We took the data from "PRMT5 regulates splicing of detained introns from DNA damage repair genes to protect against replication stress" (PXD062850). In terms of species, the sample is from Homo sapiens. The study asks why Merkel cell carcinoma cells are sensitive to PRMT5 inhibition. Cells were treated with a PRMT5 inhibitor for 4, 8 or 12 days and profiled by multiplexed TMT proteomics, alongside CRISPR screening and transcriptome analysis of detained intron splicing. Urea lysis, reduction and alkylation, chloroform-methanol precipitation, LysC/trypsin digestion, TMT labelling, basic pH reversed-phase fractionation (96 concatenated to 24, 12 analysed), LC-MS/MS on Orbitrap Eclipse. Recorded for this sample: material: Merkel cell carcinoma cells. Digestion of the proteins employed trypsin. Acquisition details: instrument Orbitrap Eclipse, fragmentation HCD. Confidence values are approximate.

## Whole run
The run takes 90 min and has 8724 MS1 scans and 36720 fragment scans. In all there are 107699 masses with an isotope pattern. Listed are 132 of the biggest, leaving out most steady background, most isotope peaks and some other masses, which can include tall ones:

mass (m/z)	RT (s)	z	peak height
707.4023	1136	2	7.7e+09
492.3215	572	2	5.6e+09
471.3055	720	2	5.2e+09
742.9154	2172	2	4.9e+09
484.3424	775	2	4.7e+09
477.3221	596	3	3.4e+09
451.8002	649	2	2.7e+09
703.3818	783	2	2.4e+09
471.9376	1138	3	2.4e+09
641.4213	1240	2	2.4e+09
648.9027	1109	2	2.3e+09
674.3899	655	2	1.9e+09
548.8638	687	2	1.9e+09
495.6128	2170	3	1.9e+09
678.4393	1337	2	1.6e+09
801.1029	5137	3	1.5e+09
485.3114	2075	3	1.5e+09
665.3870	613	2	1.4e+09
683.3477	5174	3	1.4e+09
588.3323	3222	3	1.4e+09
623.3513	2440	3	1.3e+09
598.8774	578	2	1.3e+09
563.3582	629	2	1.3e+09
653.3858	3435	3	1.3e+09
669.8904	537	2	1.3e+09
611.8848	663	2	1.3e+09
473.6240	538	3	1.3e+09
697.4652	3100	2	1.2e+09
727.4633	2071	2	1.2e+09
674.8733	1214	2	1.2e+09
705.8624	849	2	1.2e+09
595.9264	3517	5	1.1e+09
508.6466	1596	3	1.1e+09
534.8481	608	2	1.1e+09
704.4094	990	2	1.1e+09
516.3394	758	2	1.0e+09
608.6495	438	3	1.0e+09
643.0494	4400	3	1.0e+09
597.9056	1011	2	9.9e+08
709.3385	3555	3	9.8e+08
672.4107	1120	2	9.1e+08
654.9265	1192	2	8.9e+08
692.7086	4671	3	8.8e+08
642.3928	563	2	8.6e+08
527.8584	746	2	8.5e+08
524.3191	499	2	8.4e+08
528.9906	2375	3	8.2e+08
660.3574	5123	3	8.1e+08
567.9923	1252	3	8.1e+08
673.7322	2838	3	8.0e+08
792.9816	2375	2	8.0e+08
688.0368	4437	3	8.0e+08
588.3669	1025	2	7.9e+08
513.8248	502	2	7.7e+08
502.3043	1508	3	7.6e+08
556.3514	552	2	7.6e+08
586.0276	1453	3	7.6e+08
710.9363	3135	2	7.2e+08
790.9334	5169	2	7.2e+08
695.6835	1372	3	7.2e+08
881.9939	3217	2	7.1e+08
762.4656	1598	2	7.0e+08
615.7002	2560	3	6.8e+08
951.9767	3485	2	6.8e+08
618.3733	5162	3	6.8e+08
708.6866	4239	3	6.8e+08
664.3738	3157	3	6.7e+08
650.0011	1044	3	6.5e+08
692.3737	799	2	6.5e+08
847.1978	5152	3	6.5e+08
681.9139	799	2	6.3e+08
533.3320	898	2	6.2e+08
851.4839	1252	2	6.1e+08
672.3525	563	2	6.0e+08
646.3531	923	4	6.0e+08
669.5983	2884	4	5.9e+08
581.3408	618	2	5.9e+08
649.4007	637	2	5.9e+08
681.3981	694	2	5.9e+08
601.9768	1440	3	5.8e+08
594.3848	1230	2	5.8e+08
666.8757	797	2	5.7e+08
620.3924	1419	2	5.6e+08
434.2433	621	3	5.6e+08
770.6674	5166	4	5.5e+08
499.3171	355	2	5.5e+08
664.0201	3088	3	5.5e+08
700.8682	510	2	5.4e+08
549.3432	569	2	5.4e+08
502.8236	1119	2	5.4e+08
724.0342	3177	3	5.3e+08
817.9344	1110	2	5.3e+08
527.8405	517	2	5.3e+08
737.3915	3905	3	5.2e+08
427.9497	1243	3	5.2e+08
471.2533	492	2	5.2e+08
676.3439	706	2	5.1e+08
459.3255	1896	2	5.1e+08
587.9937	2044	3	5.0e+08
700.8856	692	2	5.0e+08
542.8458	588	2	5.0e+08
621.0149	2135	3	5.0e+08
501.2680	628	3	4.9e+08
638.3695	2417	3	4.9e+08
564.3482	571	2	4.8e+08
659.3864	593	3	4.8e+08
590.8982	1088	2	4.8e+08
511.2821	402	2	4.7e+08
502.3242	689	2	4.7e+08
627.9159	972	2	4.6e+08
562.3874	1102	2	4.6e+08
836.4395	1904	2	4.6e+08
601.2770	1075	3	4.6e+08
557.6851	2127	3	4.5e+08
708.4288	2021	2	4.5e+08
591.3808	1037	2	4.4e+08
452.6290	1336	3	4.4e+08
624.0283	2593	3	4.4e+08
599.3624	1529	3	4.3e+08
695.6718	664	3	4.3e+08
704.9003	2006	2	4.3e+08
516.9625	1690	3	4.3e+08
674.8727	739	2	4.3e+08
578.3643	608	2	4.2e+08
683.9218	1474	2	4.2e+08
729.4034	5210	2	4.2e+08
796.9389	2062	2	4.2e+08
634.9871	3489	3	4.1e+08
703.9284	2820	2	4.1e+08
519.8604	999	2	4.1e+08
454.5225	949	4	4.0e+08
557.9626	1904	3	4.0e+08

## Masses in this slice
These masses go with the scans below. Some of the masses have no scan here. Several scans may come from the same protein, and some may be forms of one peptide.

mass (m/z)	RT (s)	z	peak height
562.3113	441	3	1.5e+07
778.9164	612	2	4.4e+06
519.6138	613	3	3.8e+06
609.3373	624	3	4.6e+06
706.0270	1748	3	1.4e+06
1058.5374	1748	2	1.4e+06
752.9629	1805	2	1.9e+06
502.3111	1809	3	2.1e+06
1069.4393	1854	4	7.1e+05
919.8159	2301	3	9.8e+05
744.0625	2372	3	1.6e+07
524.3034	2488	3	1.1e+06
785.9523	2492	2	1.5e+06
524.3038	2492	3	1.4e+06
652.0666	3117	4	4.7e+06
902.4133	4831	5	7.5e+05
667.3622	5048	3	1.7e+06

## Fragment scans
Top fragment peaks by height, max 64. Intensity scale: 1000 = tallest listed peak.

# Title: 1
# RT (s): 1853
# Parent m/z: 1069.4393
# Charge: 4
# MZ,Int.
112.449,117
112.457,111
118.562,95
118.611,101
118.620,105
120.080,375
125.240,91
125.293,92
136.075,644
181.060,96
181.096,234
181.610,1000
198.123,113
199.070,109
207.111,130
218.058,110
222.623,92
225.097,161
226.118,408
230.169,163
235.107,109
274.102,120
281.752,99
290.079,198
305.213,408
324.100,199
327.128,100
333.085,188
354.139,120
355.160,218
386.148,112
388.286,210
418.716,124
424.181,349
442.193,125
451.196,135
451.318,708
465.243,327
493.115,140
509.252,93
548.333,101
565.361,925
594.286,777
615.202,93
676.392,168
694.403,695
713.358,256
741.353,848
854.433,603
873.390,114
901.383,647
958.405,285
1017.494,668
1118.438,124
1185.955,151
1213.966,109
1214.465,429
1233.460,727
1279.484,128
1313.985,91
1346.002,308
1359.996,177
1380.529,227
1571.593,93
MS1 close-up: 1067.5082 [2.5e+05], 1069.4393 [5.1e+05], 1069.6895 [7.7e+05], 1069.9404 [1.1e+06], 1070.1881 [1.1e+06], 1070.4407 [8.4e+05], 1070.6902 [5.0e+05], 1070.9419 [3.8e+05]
Annotated peaks: y1 = 451.32; y2 = 565.36; y3 = 694.40; y4 = 854.43; y5 = 1017.49; y5++ = 509.25; b1 = 465.24; b2 = 594.29; b3 = 741.35; b4 = 901.38; b5 = 958.41; b6 = 1118.44; b7 = 1233.46; b8 = 1380.53; b18++ = 1213.97; b19++ = 1279.48; y2-NH3 = 548.33; y3-H2O = 676.39; y4-H2O++ = 418.72; a3 = 713.36; a4 = 873.39; PQ-CO internal = 198.12; FS-CO internal = 207.11; C[Carbamidomethyl]G internal = 218.06; SH internal = 225.10; PQ internal = 226.12; FS internal = 235.11; SGE internal = 274.10; C[Carbamidomethyl]E internal = 290.08; YC[Carbamidomethyl] internal = 324.10; GC[Carbamidomethyl]D internal = 333.09; ESH internal = 354.14; PQE internal = 355.16; C[Carbamidomethyl]PQ internal = 386.15; PQES internal = 442.19; C[Carbamidomethyl]GC[Carbamidomethyl]D internal = 493.12; immonium F = 120.08; immonium Y = 136.08; whole tag = 305.21
Sequence: [TMTpro]-C[Carbamidomethyl]EFC[Carbamidomethyl]GC[Carbamidomethyl]DFSGEAYESHEGMC[Carbamidomethyl]PQESVYC[Carbamidomethyl]ENK[TMTpro] [high, 99%]
Source protein: TNF receptor-associated factor 4 (TRAF4, Q9BUZ4)

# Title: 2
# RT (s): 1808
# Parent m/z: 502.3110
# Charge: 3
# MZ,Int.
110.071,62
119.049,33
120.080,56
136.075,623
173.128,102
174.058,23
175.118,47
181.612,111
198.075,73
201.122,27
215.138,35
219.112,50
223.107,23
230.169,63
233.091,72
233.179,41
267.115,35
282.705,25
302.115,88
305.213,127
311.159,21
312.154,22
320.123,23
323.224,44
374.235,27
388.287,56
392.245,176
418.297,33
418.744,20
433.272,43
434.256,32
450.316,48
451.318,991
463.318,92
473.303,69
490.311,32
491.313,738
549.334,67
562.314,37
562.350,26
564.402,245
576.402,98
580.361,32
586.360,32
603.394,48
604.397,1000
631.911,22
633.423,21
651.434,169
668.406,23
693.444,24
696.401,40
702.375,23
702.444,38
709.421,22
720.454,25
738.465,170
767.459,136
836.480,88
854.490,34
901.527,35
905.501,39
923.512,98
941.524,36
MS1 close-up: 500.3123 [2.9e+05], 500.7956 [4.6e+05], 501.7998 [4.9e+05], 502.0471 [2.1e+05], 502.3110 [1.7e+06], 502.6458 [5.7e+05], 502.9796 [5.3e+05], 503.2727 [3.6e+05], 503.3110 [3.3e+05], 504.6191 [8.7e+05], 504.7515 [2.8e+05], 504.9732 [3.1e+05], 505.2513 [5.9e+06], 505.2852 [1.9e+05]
Annotated peaks: y1 = 451.32; y2 = 564.40; y2++ = 282.71; y3 = 651.43; y4 = 738.47; y5 = 901.53; b1 = 392.25; b2 = 491.31; b3 = 604.40; b4 = 767.46; b5 = 854.49; b6 = 941.52; y3-H2O = 633.42; y4-H2O = 720.45; b2-H2O = 473.30; b5-H2O = 836.48; b6-H2O = 923.51; a2 = 463.32; a3 = 576.40; SL-CO internal = 173.13; SL internal = 201.12; immonium Y = 136.08; whole tag = 305.21
Sequence: [TMTpro]-SVIYSSLK[TMTpro] [high, 99%]
Source protein: Isoform 2 of Phosphatidate cytidylyltransferase, mitochondrial (TAMM41, Q96BW9-2) (or a close relative)

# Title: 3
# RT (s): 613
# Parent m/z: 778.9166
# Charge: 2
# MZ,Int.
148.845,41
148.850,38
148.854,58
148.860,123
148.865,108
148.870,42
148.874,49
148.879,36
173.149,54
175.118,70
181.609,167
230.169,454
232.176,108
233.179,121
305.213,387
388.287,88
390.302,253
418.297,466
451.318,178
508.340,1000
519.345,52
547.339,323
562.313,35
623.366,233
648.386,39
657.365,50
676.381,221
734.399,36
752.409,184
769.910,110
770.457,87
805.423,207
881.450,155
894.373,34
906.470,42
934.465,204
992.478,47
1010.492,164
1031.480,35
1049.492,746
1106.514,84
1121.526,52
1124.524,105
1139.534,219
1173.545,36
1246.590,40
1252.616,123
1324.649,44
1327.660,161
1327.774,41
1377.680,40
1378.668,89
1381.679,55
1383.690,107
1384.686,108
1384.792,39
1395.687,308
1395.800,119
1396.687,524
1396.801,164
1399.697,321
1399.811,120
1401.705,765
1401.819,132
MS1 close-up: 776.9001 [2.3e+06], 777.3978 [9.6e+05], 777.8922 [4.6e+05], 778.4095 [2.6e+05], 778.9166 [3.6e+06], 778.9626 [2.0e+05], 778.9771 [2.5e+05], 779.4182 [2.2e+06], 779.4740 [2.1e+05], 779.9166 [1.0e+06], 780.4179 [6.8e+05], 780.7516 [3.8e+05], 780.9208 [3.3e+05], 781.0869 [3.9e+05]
Annotated peaks: y1 = 451.32; y2 = 508.34; y3 = 623.37; y4 = 752.41; y5 = 881.45; y6 = 1010.49; y7 = 1139.53; b1 = 418.30; b2 = 547.34; b3 = 676.38; b4 = 805.42; b5 = 934.47; b6 = 1049.49; b7 = 1106.51; y4-H2O = 734.40; y6-H2O = 992.48; y7-H2O = 1121.53; b6-H2O = 1031.48; a1 = 390.30; a2 = 519.35; a3 = 648.39; a5 = 906.47; p-H2O++ = 769.91; whole tag = 305.21
Sequence: [TMTpro]-LEEEEDGK[TMTpro] [high, 99%]
Source protein: DNA topoisomerase 1 (TOP1, P11387)

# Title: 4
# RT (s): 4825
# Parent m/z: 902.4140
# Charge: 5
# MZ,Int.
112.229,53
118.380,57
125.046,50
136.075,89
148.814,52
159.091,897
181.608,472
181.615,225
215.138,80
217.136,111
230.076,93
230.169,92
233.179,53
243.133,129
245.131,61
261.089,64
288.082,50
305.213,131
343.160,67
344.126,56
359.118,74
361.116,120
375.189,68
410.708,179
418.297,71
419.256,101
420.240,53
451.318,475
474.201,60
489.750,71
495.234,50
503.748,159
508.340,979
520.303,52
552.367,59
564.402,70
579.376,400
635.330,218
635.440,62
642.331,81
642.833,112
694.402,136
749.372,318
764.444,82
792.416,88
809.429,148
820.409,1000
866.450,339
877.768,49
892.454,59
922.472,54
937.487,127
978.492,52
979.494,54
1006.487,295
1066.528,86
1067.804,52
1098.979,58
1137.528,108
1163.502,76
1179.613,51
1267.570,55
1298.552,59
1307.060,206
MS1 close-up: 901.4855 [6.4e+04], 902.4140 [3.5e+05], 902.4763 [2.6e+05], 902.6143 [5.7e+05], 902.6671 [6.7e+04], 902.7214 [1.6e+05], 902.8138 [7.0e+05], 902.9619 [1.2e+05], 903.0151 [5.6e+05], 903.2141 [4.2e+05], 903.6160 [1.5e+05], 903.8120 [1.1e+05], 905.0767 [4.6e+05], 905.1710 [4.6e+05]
Annotated peaks: y1 = 451.32; y2 = 508.34; y3 = 579.38; y4 = 694.40; y5 = 809.43; y6 = 866.45; y7 = 937.49; y8 = 1066.53; y9 = 1179.61; b1 = 419.26; b2 = 520.30; b3 = 635.33; b4 = 749.37; b5 = 820.41; b6 = 1006.49; b7 = 1137.53; a5 = 792.42; a6 = 978.49; EI-CO internal = 215.14; IM-CO internal = 217.14; DN internal = 230.08; EI internal = 243.13; IM internal = 245.13; ME internal = 261.09; GDD internal = 288.08; DNL internal = 343.16; AGDD internal = 359.12; MDN internal = 361.12; IMDN internal = 474.20; immonium Y = 136.08; immonium W = 159.09; whole tag = 305.21; a6 M+1 = 979.49
Sequence: [TMTpro]-NTDNAWMETEAVNYHDETGEIMDNLMLEAGDDAGK[TMTpro] [fairly high, 90%]
Source protein: ADP-ribose pyrophosphatase, mitochondrial (NUDT9, Q9BW91)

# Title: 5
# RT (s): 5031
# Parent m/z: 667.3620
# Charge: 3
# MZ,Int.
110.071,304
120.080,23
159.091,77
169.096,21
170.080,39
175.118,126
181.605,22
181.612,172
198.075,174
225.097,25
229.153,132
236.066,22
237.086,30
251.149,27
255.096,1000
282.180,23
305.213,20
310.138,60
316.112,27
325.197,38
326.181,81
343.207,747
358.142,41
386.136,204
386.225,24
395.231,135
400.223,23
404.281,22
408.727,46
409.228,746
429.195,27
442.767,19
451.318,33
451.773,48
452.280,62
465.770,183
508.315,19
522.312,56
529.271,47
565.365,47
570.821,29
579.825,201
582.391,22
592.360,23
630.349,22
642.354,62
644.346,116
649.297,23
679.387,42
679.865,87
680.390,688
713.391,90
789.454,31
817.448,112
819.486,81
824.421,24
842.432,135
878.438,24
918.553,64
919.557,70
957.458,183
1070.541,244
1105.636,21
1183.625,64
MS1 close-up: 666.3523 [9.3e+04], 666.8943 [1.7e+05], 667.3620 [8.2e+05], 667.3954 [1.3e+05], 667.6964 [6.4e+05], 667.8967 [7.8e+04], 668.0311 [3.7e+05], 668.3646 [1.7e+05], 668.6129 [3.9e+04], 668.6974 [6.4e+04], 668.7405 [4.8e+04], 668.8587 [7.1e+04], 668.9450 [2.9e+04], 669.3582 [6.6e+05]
Annotated peaks: y1 = 175.12; y3 = 343.21; y5 = 529.27; y6 = 642.35; y7 = 713.39; y8 = 842.43; y9 = 957.46; y10 = 1070.54; y11 = 1183.63; b1 = 452.28; b2 = 565.37; b3 = 680.39; b4 = 817.45; b4++ = 409.23; b5++ = 465.77; b6++ = 522.31; b7++ = 579.83; b8++ = 644.35; b9++ = 679.87; y3-H2O = 325.20; y3-NH3 = 326.18; y8-H2O = 824.42; b4-H2O++ = 400.22; b7-H2O++ = 570.82; a4 = 789.45; PA internal = 169.10; HL internal = 251.15; DEA internal = 316.11; LDEA internal = 429.20; immonium H = 110.07; immonium F = 120.08; whole tag = 305.21
Sequence: [TMTpro]-FIDHLLDEALADPAR [high, 99%]
Source protein: Xaa-Pro dipeptidase (PEPD, P12955)

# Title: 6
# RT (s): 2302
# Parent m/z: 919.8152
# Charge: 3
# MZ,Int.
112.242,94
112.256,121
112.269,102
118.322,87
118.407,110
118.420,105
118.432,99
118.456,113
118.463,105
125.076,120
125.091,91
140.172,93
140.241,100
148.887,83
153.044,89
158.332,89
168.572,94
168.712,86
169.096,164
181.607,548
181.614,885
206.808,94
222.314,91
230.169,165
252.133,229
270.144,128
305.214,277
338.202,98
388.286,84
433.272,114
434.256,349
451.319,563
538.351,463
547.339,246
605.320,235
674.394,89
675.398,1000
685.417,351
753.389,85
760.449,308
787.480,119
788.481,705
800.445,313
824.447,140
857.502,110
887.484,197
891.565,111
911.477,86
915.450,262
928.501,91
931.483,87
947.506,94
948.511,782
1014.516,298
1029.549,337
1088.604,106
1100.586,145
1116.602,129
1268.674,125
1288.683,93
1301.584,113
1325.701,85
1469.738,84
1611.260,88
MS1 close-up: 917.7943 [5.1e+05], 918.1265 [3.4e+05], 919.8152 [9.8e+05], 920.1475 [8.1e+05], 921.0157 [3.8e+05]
Annotated peaks: y1 = 451.32; y2 = 538.35; y3 = 685.42; y4 = 800.45; y5 = 928.50; y6 = 1029.55; y7 = 1100.59; y9 = 1268.67; y10 = 1325.70; y12 = 1469.74; b1 = 434.26; b2 = 547.34; b3 = 675.40; b4 = 788.48; b5 = 948.51; b7 = 1116.60; b9 = 1288.68; y5-NH3 = 911.48; b5-NH3 = 931.48; a7 = 1088.60; PA internal = 169.10; PAT-H2O internal = 252.13; PAT internal = 270.14; whole tag = 305.21
Sequence: [TMTpro]-ELQIC[Carbamidomethyl]PATAGSGPAATQDFSK[TMTpro] [high, 99%]
Source protein: Tyrosine-protein kinase ABL1 (ABL1, P00519)

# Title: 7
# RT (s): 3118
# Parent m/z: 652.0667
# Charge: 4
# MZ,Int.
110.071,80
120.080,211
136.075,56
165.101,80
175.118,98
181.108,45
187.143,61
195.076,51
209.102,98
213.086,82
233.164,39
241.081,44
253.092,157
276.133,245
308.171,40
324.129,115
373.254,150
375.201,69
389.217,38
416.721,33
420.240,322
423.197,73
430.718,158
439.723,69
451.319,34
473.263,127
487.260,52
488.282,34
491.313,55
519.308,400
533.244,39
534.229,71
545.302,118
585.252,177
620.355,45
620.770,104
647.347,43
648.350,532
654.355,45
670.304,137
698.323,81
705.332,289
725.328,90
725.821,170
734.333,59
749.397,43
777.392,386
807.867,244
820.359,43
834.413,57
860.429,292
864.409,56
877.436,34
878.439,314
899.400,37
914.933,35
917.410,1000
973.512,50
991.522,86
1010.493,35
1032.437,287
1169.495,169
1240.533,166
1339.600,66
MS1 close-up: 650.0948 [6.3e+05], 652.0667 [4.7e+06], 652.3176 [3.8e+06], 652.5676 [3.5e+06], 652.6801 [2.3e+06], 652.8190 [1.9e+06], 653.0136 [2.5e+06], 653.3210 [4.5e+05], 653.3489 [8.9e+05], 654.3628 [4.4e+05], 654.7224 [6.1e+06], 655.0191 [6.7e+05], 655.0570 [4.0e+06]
Annotated peaks: y1 = 175.12; y3 = 373.25; y4 = 488.28; y5 = 545.30; y6 = 705.33; y7 = 820.36; y8 = 917.41; y9 = 1032.44; y10 = 1169.50; y10++ = 585.25; y11 = 1240.53; y11++ = 620.77; y12 = 1339.60; y12++ = 670.30; y13++ = 734.33; y14++ = 807.87; y15++ = 864.41; y16++ = 914.93; b1 = 420.24; b2 = 519.31; b3 = 648.35; b4 = 777.39; b5 = 878.44; b6 = 991.52; y8-H2O = 899.40; y13-H2O++ = 725.33; y13-NH3++ = 725.82; b5-H2O = 860.43; b6-H2O = 973.51; a2 = 491.31; a3 = 620.36; a4 = 749.40; AH-CO internal = 181.11; AH internal = 209.10; DP internal = 213.09; HD internal = 253.09; FQ internal = 276.13; VAH internal = 308.17; AHD internal = 324.13; FQV internal = 375.20; LFQ internal = 389.22; VAHD internal = 423.20; immonium H = 110.07; immonium F = 120.08
Sequence: [TMTpro]-DVEETLFQVAHDPDC[Carbamidomethyl]GDVVR [high, 99%]
Source protein: Isoform 2 of Phosphatidate cytidylyltransferase, mitochondrial (TAMM41, Q96BW9-2) (or a close relative)

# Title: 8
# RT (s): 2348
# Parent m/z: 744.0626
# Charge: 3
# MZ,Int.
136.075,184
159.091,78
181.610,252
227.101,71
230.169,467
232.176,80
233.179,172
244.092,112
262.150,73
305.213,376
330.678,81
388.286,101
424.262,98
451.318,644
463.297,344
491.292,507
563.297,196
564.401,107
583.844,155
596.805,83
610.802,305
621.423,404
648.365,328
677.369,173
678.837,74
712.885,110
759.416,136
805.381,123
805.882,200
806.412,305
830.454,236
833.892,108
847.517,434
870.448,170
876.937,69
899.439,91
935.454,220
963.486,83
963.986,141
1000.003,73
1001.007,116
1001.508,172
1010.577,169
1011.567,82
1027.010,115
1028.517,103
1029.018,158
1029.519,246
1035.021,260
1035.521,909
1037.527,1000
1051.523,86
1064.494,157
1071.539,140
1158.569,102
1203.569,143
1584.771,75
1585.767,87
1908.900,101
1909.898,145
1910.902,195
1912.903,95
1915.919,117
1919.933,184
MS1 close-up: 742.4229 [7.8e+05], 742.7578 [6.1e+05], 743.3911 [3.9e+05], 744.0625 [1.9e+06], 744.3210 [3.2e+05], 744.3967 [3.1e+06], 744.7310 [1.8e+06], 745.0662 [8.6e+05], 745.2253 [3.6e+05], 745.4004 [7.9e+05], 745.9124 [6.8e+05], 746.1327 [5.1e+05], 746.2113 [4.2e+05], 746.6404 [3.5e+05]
Annotated peaks: y1 = 451.32; y2 = 564.40; y3 = 621.42; y5 = 847.52; y5++ = 424.26; y6 = 1010.58; y7++ = 583.84; y8++ = 648.37; y9++ = 712.89; y11++ = 870.45; b1 = 491.29; b2 = 677.37; b3 = 806.41; b4 = 935.45; b5 = 1064.49; b6++ = 610.80; b9++ = 805.38; b10++ = 833.89; b6-NH3 = 1203.57; a1 = 463.30; PE internal = 227.10; immonium Y = 136.08; immonium W = 159.09; whole tag = 305.21; b9++ M+1 = 805.88
Sequence: [TMTpro]-WWEEERYPEGIK[TMTpro] [high, 99%]
Source protein: DNA topoisomerase 1 (TOP1, P11387)

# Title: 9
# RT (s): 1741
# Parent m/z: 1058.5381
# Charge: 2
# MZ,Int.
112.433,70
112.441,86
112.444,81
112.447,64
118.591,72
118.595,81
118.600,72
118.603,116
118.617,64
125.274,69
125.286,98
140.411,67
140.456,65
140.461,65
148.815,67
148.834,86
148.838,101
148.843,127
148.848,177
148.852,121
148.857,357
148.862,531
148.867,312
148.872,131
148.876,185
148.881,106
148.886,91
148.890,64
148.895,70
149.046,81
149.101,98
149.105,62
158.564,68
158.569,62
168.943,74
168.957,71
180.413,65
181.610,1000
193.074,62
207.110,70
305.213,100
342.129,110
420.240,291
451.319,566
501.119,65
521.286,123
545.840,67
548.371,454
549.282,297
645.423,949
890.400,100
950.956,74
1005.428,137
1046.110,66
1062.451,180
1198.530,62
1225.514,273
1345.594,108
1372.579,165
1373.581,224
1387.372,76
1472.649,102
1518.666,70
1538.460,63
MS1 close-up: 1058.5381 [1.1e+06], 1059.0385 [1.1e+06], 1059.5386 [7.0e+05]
Annotated peaks: y1 = 451.32; y2 = 548.37; y3 = 645.42; b1 = 420.24; b2 = 549.28; b5 = 890.40; b6 = 1005.43; b7 = 1062.45; b8 = 1225.51; b9 = 1372.58; a2 = 521.29; PED internal = 342.13; whole tag = 305.21; b9 M+1 = 1373.58
Sequence: [TMTpro]-DEPEDDGYFVPPK[TMTpro] [high, 99%]
Source protein: DNA topoisomerase 1 (TOP1, P11387)

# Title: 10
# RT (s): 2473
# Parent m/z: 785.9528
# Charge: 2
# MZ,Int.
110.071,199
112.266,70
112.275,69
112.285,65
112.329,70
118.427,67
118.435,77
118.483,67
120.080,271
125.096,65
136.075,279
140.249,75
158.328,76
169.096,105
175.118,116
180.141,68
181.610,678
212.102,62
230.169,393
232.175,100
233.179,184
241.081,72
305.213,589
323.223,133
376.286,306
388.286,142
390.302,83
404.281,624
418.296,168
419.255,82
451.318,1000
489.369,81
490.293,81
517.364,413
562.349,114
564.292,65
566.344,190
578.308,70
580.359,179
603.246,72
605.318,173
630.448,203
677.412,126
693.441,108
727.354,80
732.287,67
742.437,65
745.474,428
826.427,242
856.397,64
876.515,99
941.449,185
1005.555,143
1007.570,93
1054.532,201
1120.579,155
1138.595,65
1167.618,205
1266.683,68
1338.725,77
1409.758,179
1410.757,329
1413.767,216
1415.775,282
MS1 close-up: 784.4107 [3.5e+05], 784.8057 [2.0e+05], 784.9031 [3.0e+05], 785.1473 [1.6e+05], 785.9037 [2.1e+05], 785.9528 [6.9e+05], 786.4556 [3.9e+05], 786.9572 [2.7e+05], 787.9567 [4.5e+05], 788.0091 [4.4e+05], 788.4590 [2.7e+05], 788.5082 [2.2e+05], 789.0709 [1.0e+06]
Annotated peaks: y1 = 451.32; y2 = 566.34; y4 = 826.43; y5 = 941.45; y6 = 1054.53; y7 = 1167.62; b1 = 404.28; b2 = 517.36; b3 = 630.45; b4 = 745.47; b5 = 876.52; b6 = 1005.56; b7 = 1120.58; a1 = 376.29; a2 = 489.37; whole tag = 305.21
Sequence: [TMTpro]-VILDMEDK[TMTpro] [high, 99%]
Source protein: F-box/SPRY domain-containing protein 1 (FBXO45, P0C2W1)

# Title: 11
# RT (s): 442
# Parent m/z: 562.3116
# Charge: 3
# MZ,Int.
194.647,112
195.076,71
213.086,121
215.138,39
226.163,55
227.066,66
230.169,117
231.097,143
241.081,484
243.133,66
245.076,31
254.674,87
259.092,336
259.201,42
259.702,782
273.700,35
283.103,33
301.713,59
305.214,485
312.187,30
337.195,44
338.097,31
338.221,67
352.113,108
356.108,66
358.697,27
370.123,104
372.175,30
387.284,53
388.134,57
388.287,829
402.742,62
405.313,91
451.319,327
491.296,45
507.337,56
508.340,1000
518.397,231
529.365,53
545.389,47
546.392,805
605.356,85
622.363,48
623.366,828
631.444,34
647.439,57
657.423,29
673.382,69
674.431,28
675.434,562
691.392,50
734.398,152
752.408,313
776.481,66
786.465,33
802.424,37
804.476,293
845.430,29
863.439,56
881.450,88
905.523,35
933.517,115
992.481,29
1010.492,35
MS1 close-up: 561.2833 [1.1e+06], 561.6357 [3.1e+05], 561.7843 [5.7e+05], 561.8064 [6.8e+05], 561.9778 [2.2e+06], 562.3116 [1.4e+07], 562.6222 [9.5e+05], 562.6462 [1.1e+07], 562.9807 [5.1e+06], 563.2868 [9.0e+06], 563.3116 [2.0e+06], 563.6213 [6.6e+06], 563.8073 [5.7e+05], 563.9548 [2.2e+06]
Relative to scan 3, the neutral mass is about 128.09 Da heavier. Shared peaks include that scan's y1, y2, y3, y4, y5 and y6. Moved by the same mass: that scan's b1 to 546.39 (b2 here), b2 to 675.43 (b3 here), b3 to 804.48 (b4 here), b4 to 933.52 (b5 here).
Annotated peaks: y1 = 451.32; y1++ = 226.16; y2 = 508.34; y2++ = 254.67; y3 = 623.37; y3++ = 312.19; y4 = 752.41; y5 = 881.45; y6 = 1010.49; b2 = 546.39; b2++ = 273.70; b3 = 675.43; b3++ = 338.22; b4 = 804.48; b4++ = 402.74; b5 = 933.52; y3-H2O = 605.36; y4-H2O = 734.40; y5-H2O = 863.44; y6-H2O = 992.48; b2-NH3 = 529.37; b3-H2O = 657.42; b4-H2O = 786.47; a1 = 405.31; a2 = 518.40; a3 = 647.44; a4 = 776.48; a5 = 905.52; LE-CO internal = 215.14; ED-H2O internal = 227.07; EE-CO internal = 231.10; EE-H2O internal = 241.08; LE internal = 243.13; ED internal = 245.08; EE internal = 259.09; EEE-H2O internal = 370.12; LEE internal = 372.18; EEE internal = 388.13; whole tag = 305.21
Sequence: K[TMTpro]LEEEEDGK[TMTpro] [fairly high, 95%]
Source protein: DNA topoisomerase 1 (TOP1, P11387)

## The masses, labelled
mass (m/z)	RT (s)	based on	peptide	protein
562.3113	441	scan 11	K[TMTpro]LEEEEDGK[TMTpro]	TOP1
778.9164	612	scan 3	[TMTpro]-LEEEEDGK[TMTpro]	TOP1
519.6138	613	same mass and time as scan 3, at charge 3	[TMTpro]-LEEEEDGK[TMTpro]	TOP1
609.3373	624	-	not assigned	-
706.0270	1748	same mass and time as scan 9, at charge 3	[TMTpro]-DEPEDDGYFVPPK[TMTpro]	TOP1
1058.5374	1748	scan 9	[TMTpro]-DEPEDDGYFVPPK[TMTpro]	TOP1
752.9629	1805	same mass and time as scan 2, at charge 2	[TMTpro]-SVIYSSLK[TMTpro]	TAMM41 (or a close relative)
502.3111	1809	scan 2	[TMTpro]-SVIYSSLK[TMTpro]	TAMM41 (or a close relative)
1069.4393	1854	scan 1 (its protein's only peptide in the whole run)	[TMTpro]-C[Carbamidomethyl]EFC[Carbamidomethyl]GC[Carbamidomethyl]DFSGEAYESHEGMC[Carbamidomethyl]PQESVYC[Carbamidomethyl]ENK[TMTpro]	TRAF4 (rests on one peptide)
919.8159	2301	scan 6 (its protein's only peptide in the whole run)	[TMTpro]-ELQIC[Carbamidomethyl]PATAGSGPAATQDFSK[TMTpro]	ABL1 (rests on one peptide)
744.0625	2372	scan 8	[TMTpro]-WWEEERYPEGIK[TMTpro]	TOP1
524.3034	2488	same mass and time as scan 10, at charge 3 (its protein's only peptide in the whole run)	[TMTpro]-VILDMEDK[TMTpro]	FBXO45 (rests on one peptide)
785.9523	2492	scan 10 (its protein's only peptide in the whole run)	[TMTpro]-VILDMEDK[TMTpro]	FBXO45 (rests on one peptide)
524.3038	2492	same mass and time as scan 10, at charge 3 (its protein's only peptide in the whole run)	[TMTpro]-VILDMEDK[TMTpro]	FBXO45 (rests on one peptide)
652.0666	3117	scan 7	[TMTpro]-DVEETLFQVAHDPDC[Carbamidomethyl]GDVVR	TAMM41 (or a close relative)
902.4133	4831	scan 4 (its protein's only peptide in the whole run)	[TMTpro]-NTDNAWMETEAVNYHDETGEIMDNLMLEAGDDAGK[TMTpro]	NUDT9 (rests on one peptide)
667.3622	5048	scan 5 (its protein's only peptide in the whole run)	[TMTpro]-FIDHLLDEALADPAR	PEPD (rests on one peptide)

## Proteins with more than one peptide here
- Scans 2 and 7: 2 peptides of Isoform 2 of Phosphatidate cytidylyltransferase, mitochondrial (TAMM41, Q96BW9-2). These scans cover residues 271-290 and 296-303 of its 316 residues. Each could also come from a close relative.
- Scans 3, 8, 9 and 11: 4 peptides of DNA topoisomerase 1 (TOP1, P11387). These scans cover residues 118-130, 164-172 and 205-216 of its 765 residues.